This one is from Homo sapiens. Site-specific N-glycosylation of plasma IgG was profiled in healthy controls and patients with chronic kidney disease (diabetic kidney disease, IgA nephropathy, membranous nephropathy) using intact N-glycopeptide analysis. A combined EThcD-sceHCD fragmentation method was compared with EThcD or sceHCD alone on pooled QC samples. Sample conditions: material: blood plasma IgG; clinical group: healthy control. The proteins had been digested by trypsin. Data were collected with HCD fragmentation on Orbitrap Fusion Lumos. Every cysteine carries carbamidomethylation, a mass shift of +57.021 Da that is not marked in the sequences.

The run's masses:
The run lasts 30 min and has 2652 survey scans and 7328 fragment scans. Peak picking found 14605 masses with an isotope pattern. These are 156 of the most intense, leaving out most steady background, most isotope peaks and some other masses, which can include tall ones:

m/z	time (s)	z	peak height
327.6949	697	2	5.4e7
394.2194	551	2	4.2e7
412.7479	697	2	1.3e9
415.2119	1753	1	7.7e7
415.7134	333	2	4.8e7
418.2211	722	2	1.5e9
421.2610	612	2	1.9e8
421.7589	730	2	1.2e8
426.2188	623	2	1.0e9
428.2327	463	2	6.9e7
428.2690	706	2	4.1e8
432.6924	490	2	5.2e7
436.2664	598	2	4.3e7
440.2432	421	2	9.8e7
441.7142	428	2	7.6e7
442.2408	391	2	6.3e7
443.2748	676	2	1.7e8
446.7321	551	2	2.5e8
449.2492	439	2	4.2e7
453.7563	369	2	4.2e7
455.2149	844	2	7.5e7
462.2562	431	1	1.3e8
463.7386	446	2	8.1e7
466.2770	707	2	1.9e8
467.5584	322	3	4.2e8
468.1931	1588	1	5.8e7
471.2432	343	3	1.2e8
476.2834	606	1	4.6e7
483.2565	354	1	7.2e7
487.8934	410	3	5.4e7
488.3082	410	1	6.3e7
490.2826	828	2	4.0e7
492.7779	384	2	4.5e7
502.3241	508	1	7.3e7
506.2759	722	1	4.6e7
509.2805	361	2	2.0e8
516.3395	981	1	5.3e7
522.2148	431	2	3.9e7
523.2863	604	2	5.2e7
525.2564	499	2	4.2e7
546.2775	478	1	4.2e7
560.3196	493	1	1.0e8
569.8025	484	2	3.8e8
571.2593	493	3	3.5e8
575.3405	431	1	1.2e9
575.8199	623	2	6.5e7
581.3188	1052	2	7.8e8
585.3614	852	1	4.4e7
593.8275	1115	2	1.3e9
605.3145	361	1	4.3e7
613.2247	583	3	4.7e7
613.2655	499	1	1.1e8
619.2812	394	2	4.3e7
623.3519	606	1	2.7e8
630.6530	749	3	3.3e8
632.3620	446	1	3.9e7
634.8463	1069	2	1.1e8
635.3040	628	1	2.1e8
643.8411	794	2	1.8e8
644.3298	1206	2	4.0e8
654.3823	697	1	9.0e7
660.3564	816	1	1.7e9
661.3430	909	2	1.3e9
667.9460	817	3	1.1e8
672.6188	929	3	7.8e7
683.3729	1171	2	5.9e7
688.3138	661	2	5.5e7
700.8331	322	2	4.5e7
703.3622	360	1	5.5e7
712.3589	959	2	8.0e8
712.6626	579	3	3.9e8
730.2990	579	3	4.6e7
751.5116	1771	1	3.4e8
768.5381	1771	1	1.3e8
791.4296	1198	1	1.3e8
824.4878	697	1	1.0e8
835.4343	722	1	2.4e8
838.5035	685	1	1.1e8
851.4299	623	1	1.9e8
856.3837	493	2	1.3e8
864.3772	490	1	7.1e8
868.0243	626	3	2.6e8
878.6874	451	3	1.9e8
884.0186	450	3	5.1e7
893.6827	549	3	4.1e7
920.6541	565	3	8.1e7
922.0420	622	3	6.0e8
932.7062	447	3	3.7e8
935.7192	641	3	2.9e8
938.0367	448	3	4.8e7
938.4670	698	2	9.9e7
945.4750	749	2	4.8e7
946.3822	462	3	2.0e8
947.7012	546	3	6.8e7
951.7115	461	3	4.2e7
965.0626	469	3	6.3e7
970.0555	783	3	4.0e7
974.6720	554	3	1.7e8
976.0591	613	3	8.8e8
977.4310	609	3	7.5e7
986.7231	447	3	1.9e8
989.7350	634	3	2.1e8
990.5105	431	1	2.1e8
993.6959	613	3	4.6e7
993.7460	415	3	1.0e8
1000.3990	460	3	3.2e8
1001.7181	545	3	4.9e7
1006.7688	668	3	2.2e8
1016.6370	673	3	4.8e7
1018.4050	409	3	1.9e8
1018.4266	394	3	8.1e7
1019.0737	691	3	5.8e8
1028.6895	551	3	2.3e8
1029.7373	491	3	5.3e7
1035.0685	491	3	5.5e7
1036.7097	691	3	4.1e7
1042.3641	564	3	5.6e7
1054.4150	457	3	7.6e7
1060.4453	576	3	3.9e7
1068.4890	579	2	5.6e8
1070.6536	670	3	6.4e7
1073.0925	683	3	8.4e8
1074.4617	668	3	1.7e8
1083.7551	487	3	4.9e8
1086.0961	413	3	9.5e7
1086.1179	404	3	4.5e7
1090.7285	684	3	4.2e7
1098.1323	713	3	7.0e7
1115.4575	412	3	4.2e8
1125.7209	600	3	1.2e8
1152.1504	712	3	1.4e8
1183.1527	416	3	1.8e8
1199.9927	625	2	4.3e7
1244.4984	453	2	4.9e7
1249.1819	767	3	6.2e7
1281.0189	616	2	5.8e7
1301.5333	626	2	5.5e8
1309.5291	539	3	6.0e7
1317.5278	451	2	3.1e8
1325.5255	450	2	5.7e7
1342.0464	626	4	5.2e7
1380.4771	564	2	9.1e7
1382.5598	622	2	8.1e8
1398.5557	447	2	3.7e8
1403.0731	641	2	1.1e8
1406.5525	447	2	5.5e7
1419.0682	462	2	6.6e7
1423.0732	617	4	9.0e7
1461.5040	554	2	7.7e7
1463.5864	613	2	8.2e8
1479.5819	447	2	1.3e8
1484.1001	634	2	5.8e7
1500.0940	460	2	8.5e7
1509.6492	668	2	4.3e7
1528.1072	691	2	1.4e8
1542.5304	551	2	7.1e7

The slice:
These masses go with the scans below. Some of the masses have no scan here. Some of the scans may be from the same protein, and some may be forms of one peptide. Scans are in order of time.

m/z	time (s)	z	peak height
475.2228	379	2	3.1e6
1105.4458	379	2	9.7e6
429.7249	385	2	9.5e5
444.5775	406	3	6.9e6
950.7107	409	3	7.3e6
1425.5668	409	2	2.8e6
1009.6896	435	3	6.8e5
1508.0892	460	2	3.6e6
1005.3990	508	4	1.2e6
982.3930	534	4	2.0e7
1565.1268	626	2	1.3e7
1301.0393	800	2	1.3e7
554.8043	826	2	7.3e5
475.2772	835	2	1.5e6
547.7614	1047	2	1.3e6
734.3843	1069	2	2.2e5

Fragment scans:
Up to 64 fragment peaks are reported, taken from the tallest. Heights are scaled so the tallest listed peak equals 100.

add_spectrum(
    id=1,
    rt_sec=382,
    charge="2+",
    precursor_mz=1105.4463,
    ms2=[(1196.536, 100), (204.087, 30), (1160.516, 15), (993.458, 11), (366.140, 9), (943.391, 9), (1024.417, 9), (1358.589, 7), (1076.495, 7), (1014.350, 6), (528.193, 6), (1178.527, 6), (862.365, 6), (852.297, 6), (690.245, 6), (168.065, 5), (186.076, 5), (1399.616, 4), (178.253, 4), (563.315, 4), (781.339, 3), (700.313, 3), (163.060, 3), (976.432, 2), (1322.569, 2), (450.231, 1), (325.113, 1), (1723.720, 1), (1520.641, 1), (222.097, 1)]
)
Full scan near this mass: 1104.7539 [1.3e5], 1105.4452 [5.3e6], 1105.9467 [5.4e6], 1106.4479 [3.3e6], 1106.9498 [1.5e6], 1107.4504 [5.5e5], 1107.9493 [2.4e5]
Peptide: N[+1216.4229]NSDISSTR (prob. 90%)
Fragment assignments: 1196.536 (Y1), 204.087 (HexNAc), 993.458 (Y0), 366.140 (HexHexNAc), 943.391 (Y5++), 528.193 (Hex2HexNAc), 862.365 (Y4++), 168.065 (HexNAc-2H2O), 186.076 (HexNAc-H2O), 1399.616 (Y2), 563.315 (y(5)), 781.339 (Y3++), 700.313 (Y2++), 450.231 (y(4)), 1723.720 (Y4)

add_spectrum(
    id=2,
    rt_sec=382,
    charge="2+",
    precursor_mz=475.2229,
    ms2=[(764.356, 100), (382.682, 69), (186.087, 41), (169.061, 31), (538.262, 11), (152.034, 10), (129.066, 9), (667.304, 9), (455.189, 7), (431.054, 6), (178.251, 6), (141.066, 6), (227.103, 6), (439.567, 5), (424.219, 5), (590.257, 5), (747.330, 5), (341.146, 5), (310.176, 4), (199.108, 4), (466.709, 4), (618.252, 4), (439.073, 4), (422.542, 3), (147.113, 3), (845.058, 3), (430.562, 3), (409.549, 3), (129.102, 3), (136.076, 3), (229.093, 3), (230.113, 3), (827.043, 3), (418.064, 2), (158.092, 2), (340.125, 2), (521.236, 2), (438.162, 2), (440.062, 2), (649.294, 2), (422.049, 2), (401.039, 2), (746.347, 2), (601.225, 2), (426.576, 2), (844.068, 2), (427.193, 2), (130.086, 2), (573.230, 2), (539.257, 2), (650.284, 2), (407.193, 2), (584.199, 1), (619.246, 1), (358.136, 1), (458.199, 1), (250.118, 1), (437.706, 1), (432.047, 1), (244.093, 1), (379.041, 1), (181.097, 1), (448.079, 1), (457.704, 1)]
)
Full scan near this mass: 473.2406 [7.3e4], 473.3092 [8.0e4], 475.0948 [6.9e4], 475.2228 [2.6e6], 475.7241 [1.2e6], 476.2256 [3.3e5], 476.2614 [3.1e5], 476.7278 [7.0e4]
Peptide: GQPENNYK (prob. 99%)
Fragment assignments: 764.356 (y(6)), 382.682 (y(6)++), 186.087 (b(2)), 169.061 (b(2)-NH3), 538.262 (y(4)), 667.304 (y(5)), 455.189 (int. PENN), 227.103 (int. PE), 424.219 (y(3)), 747.330 (y(6)-NH3), 341.146 (int. PEN), 310.176 (y(2)), 199.108 (int. PE-CO), 466.709 (precursor-NH3++), 618.252 (int. PENNY), 147.113 (y(1)), 129.102 (y(1)-H2O), 136.076 (Imm-Y), 229.093 (int. NN), 158.092 (a(2)), 340.125 (int. ENN-H2O), 521.236 (y(4)-NH3), 649.294 (y(5)-H2O), 746.347 (y(6)-H2O), 130.086 (y(1)-NH3), 650.284 (y(5)-NH3), 407.193 (y(3)-NH3), 358.136 (int. ENN), 437.706 (y(7)-H2O++), 244.093 (int. EN)

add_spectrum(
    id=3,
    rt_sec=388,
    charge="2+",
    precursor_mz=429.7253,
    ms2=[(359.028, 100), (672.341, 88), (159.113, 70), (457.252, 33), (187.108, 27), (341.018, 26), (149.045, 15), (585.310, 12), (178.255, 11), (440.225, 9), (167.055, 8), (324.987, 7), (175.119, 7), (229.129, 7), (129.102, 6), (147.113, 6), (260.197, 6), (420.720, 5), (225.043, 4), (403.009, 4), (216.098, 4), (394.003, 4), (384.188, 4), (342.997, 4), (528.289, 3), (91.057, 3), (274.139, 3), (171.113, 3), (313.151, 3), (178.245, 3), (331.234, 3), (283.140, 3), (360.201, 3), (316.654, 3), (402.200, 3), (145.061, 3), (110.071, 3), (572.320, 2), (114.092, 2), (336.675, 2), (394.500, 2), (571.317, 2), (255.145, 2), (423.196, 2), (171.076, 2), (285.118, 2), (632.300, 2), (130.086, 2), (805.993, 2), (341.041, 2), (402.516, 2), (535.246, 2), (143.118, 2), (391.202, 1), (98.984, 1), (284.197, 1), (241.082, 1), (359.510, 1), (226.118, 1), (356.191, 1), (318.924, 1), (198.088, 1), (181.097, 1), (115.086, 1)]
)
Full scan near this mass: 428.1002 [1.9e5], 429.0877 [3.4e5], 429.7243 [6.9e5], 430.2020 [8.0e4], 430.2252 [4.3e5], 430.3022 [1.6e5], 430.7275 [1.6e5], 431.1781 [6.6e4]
Peptide: SVSGAPGQR (prob. 99%)
Fragment assignments: 672.341 (y(7)), 159.113 (a(2)), 457.252 (y(4)), 187.108 (b(2)), 585.310 (y(6)), 440.225 (y(4)-NH3), 175.119 (y(1)), 229.129 (y(4)++), 420.720 (precursor-H2O++), 216.098 (int. SGA), 384.188 (b(5)-H2O), 528.289 (y(5)), 274.139 (b(3)), 313.151 (b(4)-H2O), 283.140 (int. PGQ), 360.201 (y(3)), 402.200 (b(5)), 145.061 (int. SG), 336.675 (y(7)++), 226.118 (int. GAP), 198.088 (int. SGA-H2O)

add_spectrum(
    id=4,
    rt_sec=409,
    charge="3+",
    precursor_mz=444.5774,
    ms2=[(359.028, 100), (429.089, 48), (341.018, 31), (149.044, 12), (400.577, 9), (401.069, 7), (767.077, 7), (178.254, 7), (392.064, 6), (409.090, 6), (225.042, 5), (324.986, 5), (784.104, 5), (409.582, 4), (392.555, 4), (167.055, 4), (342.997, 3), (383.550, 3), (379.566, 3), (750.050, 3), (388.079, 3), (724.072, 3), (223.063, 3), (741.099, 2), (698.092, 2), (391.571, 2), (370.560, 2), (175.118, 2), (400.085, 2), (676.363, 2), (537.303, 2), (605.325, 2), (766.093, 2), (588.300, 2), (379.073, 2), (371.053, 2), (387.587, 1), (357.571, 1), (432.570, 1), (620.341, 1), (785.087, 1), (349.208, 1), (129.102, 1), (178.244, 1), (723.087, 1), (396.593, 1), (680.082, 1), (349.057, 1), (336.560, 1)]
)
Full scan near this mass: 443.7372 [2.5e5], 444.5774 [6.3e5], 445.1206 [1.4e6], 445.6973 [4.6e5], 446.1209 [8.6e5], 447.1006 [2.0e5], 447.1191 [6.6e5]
Peptide: ESKPLTAQQTTK (prob. 70%)
Fragment assignments: 676.363 (y(6)), 537.303 (b(5)-H2O), 605.325 (y(5)), 588.300 (y(5)-NH3), 349.208 (y(3)), 129.102 (y(1)-H2O)

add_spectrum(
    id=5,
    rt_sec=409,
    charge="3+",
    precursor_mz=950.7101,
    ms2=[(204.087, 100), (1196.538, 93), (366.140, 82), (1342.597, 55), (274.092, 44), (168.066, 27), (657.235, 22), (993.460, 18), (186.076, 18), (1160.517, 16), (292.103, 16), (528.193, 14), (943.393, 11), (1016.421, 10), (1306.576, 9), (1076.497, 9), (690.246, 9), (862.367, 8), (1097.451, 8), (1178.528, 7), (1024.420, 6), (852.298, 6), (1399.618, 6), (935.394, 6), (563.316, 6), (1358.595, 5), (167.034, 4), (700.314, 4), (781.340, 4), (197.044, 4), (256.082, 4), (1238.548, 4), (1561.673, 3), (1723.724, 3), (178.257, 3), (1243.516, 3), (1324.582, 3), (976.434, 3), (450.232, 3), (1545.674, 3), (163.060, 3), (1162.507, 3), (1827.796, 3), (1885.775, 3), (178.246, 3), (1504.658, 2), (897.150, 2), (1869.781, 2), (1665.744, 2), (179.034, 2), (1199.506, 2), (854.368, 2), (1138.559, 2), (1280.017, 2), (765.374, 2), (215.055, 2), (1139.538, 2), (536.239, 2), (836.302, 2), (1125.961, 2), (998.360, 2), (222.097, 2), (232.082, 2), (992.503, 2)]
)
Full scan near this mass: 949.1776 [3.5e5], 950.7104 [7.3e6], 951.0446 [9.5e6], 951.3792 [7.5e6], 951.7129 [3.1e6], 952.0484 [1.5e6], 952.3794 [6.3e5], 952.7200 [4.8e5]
Peptide: N[+1856.6556]NSDISSTR (prob. 90%)
Fragment assignments: 204.087 (HexNAc), 1196.538 (Y1), 366.140 (HexHexNAc), 1342.597 (Y1+Fuc), 274.092 (NeuAc-H2O), 168.066 (HexNAc-2H2O), 657.235 (HexHexNAcNeuAc), 993.460 (Y0), 186.076 (HexNAc-H2O), 292.103 (NeuAc), 528.193 (Hex2HexNAc), 943.393 (Y5++), 862.367 (Y4++), 1399.618 (Y2), 563.316 (y(5)), 700.314 (Y2++), 781.340 (Y3++), 1561.673 (Y3), 1723.724 (Y4), 450.232 (y(4)), 1545.674 (Y2+Fuc), 1885.775 (Y5), 765.374 (y(7))

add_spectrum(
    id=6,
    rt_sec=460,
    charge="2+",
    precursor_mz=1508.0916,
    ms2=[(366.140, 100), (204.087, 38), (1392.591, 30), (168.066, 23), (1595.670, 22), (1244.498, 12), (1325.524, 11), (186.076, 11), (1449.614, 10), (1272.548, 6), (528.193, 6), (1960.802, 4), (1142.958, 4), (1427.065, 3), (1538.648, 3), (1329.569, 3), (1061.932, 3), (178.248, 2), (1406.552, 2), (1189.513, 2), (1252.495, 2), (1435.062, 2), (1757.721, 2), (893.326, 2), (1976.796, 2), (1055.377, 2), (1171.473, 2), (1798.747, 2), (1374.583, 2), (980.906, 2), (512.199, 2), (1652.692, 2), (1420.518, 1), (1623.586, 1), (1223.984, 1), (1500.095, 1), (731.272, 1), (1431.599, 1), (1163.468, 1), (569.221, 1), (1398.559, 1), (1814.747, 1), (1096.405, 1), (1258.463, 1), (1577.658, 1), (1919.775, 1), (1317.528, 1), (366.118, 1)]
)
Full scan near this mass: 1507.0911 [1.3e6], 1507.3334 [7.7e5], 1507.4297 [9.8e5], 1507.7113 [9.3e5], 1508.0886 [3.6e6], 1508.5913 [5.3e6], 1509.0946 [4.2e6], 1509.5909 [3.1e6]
Peptide: no peptide assigned

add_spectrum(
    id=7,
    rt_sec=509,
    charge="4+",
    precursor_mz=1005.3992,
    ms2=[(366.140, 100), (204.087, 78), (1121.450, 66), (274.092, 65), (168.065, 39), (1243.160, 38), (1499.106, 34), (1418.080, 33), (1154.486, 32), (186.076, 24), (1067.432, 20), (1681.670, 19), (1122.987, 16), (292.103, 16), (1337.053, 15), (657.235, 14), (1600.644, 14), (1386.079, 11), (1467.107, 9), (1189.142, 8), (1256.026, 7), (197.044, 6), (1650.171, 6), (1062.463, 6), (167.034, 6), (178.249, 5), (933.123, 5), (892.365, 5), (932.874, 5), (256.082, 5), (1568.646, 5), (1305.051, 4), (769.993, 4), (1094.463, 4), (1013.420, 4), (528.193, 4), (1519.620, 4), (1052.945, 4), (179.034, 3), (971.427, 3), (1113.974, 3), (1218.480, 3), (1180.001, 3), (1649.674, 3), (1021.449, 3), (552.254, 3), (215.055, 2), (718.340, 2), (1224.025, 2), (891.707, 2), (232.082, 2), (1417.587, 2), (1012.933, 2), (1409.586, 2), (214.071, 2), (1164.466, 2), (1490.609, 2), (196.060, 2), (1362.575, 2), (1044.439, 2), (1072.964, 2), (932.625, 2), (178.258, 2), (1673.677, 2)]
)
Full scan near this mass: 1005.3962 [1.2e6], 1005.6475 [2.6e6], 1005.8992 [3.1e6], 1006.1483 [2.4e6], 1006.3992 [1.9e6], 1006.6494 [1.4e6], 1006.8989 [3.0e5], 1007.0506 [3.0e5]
Peptide: unknown

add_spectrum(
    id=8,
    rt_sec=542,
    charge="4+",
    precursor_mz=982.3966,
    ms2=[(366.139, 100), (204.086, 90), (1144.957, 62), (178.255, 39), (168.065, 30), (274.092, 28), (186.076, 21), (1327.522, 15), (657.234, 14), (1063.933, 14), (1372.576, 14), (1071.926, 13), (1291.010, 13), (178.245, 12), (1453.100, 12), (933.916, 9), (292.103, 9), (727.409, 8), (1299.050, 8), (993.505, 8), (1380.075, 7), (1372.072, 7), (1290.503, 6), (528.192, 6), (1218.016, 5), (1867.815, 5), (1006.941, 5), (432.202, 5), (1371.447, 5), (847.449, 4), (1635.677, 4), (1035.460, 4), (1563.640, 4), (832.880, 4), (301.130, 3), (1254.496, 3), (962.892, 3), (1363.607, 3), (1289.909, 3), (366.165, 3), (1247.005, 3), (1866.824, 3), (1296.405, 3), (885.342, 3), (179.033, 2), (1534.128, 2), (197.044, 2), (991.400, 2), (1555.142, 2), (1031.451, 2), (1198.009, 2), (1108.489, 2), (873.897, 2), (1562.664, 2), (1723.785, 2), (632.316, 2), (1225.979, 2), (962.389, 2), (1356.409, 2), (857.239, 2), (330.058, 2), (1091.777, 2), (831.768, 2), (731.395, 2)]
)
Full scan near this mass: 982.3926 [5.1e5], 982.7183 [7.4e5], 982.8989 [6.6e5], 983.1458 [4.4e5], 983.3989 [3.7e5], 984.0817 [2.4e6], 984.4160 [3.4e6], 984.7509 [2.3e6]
Peptide: HYTN[+2262.8143]SSQDVTVPCR (prob. 90%)
Fragment assignments: 366.139 (HexHexNAc), 204.086 (HexNAc), 168.065 (HexNAc-2H2O), 274.092 (NeuAc-H2O), 186.076 (HexNAc-H2O), 657.234 (HexHexNAcNeuAc), 933.916 (Y1++), 292.103 (NeuAc), 528.192 (Hex2HexNAc), 1867.815 (Y1 isotope), 1006.941 (Y1+Fuc++), 432.202 (y(3)), 1035.460 (Y2++), 301.130 (b(2)), 1363.607 (y(12)), 1866.824 (Y1), 1108.489 (Y2+Fuc++), 632.316 (y(5)), 731.395 (y(6))

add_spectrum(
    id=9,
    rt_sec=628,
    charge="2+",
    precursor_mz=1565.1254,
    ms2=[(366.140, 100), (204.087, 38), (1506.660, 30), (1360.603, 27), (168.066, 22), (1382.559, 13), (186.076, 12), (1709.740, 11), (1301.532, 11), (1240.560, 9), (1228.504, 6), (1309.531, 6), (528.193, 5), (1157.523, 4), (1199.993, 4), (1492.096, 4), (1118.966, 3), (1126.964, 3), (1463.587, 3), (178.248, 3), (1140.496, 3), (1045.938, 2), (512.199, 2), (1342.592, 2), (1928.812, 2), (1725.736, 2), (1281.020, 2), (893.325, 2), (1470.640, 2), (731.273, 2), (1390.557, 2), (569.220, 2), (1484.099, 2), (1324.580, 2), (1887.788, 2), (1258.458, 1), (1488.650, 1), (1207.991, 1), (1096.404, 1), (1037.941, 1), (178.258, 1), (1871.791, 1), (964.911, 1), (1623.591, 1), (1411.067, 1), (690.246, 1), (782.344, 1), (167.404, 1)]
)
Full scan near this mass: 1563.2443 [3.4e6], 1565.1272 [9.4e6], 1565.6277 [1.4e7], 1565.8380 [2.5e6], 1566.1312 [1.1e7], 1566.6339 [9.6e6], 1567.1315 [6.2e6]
Peptide: no confident match

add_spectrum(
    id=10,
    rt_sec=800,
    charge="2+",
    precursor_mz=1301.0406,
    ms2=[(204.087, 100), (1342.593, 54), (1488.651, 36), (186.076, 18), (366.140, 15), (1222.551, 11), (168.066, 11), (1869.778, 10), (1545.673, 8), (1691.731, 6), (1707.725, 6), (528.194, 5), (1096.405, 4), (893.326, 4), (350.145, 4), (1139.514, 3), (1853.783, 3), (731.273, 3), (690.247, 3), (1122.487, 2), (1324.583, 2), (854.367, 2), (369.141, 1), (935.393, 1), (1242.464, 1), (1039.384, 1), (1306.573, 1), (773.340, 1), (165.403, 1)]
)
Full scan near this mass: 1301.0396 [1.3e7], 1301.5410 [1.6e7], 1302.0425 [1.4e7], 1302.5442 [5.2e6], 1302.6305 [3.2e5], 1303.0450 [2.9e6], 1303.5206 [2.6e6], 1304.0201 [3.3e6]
Peptide: unknown

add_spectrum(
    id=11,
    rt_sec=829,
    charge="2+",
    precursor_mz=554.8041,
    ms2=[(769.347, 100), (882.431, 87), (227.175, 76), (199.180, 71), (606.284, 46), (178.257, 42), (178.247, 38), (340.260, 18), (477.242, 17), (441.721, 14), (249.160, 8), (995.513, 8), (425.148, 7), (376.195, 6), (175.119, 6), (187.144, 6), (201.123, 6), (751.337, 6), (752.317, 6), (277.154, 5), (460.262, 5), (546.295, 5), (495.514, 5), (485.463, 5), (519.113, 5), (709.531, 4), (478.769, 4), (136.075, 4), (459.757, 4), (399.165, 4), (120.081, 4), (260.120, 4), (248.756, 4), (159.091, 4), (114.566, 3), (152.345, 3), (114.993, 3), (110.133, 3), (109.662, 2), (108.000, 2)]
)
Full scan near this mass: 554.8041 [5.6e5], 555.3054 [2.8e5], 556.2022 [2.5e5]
Peptide: LLIYDASSRA (prob. 85%)
Fragment assignments: 769.347 (y(7)), 882.431 (y(8)), 227.175 (b(2)), 199.180 (a(2)), 606.284 (y(6)), 340.260 (b(3)), 441.721 (y(8)++), 249.160 (int. IY-CO), 995.513 (y(9)), 751.337 (y(7)-H2O), 752.317 (y(7)-NH3), 277.154 (int. IY), 546.295 (precursor-NH3++), 136.075 (Imm-Y)

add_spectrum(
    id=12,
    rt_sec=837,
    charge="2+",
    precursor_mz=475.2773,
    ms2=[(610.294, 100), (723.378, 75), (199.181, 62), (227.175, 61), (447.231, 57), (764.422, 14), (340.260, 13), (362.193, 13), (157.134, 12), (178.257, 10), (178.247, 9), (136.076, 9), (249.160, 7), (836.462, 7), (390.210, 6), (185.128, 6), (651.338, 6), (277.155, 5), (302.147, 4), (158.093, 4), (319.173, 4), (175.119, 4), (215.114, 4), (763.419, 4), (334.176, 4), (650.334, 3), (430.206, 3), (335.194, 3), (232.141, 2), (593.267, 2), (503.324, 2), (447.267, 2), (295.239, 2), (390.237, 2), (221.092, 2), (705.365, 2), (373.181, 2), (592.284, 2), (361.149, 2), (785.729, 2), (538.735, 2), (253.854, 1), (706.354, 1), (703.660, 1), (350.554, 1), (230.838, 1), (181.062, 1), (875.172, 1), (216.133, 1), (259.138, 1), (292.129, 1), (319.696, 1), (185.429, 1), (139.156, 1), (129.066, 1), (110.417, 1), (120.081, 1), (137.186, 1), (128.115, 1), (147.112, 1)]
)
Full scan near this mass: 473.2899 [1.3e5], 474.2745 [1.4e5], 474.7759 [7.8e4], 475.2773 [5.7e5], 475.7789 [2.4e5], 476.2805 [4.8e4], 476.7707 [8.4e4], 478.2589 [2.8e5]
Peptide: LIYLYHK (prob. 60%)
Fragment assignments: 723.378 (y(5)), 199.181 (a(2)), 227.175 (b(2)), 447.231 (y(3)), 362.193 (y(5)++), 136.076 (Imm-Y), 249.160 (int. IY-CO), 836.462 (y(6)), 277.155 (int. IY), 430.206 (y(3)-NH3), 503.324 (b(4)), 390.237 (b(3)), 706.354 (y(5)-NH3), 147.112 (y(1))

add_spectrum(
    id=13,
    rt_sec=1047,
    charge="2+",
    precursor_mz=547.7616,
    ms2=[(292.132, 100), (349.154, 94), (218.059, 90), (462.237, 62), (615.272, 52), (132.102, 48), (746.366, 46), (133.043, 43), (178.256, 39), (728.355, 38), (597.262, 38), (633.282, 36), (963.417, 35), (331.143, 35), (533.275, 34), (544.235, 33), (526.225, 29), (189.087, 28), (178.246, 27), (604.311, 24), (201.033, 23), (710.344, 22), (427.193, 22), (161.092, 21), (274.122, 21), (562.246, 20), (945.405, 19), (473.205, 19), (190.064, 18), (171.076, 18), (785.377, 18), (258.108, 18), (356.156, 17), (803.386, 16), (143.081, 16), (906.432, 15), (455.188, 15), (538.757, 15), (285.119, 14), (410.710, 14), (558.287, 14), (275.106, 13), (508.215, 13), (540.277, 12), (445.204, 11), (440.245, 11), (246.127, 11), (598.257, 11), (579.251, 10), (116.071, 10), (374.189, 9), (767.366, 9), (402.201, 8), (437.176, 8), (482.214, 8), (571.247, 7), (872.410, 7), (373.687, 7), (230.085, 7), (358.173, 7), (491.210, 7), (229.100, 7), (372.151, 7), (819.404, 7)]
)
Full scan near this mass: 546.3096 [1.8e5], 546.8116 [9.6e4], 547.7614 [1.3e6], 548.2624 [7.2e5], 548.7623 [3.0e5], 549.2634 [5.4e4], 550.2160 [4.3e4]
Peptide: STSGGTAALGCL (prob. 99%)
Fragment assignments: 292.132 (y(2)), 349.154 (y(3)), 218.059 (int. GC), 462.237 (y(4)), 615.272 (b(8)-H2O), 132.102 (y(1)), 746.366 (b(9)), 133.043 (Imm-C(cam)), 728.355 (b(9)-H2O), 633.282 (b(8)), 963.417 (b(11)), 331.143 (y(3)-H2O), 533.275 (y(5)), 544.235 (b(7)-H2O), 189.087 (b(2)), 604.311 (y(6)), 161.092 (a(2)), 274.122 (y(2)-H2O), 562.246 (b(7)), 945.405 (b(11)-H2O), 190.064 (int. GC-CO), 171.076 (b(2)-H2O), 785.377 (b(10)-H2O), 258.108 (b(3)-H2O), 803.386 (b(10)), 143.081 (int. AA), 906.432 (y(10)), 538.757 (precursor-H2O++), 491.210 (b(6)), 372.151 (b(5)-H2O), 819.404 (y(9))

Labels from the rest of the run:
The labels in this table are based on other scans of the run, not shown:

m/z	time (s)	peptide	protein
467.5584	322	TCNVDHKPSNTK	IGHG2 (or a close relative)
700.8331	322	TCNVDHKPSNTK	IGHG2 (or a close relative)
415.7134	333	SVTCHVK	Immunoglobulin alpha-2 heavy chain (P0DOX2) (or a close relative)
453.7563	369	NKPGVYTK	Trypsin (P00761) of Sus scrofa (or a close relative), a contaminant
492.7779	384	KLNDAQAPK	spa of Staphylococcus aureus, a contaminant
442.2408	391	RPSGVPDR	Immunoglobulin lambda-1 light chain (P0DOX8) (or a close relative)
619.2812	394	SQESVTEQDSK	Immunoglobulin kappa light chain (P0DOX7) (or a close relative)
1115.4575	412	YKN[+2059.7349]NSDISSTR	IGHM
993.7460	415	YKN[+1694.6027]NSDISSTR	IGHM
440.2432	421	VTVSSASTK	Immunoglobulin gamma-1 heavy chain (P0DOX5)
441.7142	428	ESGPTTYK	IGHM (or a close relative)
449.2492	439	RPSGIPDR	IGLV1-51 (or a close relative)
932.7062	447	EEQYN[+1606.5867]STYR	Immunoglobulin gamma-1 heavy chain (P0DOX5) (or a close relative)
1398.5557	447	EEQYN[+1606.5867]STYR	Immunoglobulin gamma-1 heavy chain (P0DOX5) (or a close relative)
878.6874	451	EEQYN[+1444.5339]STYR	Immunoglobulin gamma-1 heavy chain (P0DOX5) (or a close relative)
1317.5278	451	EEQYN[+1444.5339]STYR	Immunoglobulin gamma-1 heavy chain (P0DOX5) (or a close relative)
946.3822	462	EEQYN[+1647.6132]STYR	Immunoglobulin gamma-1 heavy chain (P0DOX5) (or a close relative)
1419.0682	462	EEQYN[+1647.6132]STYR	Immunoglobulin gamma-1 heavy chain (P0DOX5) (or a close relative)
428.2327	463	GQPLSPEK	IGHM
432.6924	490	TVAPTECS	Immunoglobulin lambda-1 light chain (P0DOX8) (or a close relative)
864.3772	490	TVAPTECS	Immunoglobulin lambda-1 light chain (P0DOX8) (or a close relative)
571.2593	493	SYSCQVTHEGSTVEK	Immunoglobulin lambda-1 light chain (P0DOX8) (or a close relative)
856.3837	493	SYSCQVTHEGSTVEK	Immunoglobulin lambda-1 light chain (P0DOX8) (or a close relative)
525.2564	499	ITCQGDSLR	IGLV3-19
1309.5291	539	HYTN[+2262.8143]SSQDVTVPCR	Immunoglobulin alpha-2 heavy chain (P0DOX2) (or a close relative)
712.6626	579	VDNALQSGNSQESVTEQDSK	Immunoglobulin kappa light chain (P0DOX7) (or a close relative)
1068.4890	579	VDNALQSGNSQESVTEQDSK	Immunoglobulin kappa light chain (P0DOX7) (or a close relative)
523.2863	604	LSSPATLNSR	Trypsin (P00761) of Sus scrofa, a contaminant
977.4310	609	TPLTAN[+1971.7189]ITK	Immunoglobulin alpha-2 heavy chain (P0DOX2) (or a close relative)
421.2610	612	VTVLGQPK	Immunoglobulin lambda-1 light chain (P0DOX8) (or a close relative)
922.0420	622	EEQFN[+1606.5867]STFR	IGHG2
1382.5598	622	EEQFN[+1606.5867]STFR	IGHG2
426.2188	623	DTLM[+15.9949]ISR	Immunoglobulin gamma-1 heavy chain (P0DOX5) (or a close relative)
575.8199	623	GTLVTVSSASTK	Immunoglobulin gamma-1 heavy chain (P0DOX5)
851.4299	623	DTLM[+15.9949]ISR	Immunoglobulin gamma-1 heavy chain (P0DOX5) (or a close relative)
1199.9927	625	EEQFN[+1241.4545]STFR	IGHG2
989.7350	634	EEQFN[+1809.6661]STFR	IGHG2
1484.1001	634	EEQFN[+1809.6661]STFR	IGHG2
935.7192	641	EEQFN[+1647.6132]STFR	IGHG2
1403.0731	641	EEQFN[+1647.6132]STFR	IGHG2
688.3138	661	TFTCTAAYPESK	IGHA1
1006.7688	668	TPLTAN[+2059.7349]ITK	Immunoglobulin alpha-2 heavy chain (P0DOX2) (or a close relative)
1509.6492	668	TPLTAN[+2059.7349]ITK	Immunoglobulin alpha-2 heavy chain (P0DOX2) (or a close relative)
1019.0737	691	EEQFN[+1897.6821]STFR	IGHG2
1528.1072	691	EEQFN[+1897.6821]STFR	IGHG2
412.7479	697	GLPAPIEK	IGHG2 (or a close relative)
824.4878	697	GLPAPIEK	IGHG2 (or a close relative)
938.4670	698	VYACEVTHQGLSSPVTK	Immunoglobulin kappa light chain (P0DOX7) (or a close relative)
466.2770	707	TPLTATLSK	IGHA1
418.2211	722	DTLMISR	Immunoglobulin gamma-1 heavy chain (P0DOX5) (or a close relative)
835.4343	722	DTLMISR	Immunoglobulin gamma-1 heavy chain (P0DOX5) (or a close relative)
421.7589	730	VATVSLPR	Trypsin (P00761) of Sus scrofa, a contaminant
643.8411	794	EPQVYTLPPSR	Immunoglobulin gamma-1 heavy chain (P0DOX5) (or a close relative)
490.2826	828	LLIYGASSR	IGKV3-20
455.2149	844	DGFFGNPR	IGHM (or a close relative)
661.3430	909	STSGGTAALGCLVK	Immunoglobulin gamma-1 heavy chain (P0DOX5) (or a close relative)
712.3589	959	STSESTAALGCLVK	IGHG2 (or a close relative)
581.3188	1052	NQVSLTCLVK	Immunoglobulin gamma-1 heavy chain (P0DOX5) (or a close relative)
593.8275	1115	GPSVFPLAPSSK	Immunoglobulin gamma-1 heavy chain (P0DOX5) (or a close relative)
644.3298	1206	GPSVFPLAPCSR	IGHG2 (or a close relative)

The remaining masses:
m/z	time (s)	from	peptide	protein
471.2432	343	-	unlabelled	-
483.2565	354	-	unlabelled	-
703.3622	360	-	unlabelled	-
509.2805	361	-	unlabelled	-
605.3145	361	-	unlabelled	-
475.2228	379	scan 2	GQPENNYK	Immunoglobulin gamma-1 heavy chain (P0DOX5) (or a close relative)
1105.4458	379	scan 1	N[+1216.4229]NSDISSTR	IGHM
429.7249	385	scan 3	SVSGAPGQR	IGLV1-40 (or a close relative)
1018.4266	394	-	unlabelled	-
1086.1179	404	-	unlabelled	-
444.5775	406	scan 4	ESKPLTAQQTTK (uncertain)	FN1, if the peptide is right
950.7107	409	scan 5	N[+1856.6556]NSDISSTR	IGHM
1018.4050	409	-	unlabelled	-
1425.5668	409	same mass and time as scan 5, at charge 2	N[+1856.6556]NSDISSTR	IGHM
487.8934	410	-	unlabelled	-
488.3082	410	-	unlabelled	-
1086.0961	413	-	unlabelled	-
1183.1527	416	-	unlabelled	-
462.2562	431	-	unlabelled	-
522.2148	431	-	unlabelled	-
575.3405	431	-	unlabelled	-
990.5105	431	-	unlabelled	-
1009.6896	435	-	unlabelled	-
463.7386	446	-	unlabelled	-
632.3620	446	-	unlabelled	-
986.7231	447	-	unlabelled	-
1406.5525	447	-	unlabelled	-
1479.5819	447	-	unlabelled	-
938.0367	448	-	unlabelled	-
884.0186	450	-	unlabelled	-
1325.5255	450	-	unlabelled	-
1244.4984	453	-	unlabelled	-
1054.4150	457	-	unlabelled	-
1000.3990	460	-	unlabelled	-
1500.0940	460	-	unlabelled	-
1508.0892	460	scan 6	unlabelled	-
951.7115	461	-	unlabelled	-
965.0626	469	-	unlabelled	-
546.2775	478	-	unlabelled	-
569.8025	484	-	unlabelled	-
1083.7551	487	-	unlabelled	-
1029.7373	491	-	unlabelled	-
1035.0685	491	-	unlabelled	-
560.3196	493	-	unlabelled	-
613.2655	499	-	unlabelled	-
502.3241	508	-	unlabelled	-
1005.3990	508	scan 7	unlabelled	-
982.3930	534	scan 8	HYTN[+2262.8143]SSQDVTVPCR	Immunoglobulin alpha-2 heavy chain (P0DOX2) (or a close relative)
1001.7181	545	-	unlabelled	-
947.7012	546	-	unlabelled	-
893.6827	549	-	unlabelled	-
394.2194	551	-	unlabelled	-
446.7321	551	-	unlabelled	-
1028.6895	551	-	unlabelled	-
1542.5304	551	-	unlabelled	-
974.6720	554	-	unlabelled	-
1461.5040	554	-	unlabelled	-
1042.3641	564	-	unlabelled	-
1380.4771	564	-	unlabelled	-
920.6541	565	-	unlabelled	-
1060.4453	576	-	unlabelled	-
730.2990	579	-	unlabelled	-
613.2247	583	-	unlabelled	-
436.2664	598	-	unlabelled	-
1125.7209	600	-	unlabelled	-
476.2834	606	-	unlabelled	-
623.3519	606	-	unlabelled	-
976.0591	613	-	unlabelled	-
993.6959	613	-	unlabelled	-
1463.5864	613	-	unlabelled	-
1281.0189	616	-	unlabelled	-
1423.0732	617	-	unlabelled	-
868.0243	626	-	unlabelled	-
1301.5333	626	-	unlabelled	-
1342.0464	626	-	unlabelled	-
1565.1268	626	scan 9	unlabelled	-
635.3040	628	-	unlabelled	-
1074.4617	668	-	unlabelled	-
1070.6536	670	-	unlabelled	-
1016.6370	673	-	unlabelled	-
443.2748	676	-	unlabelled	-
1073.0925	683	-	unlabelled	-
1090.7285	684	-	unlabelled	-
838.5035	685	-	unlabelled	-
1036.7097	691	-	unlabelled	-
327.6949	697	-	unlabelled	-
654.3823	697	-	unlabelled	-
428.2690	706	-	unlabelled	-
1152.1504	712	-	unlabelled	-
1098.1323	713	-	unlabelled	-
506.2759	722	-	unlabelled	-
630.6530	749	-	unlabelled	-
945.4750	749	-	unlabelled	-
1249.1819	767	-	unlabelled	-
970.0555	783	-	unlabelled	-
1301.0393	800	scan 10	unlabelled	-
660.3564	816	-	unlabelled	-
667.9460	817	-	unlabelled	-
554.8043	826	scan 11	LLIYDASSRA	IGKV3D-20
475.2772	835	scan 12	LIYLYHK (uncertain)	-
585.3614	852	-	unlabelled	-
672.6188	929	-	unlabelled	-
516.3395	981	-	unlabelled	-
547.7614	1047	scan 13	STSGGTAALGCL	Immunoglobulin gamma-1 heavy chain (P0DOX5) (or a close relative)
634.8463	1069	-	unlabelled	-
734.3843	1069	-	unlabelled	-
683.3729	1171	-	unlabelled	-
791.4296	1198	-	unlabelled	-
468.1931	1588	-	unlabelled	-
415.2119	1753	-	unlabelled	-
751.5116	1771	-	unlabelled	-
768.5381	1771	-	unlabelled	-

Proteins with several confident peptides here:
- Scans 2 and 13: 2 peptides of Immunoglobulin gamma-1 heavy chain (P0DOX5). These scans cover residues 136-147 and 387-394 of its 449 residues. Each could also come from a close relative.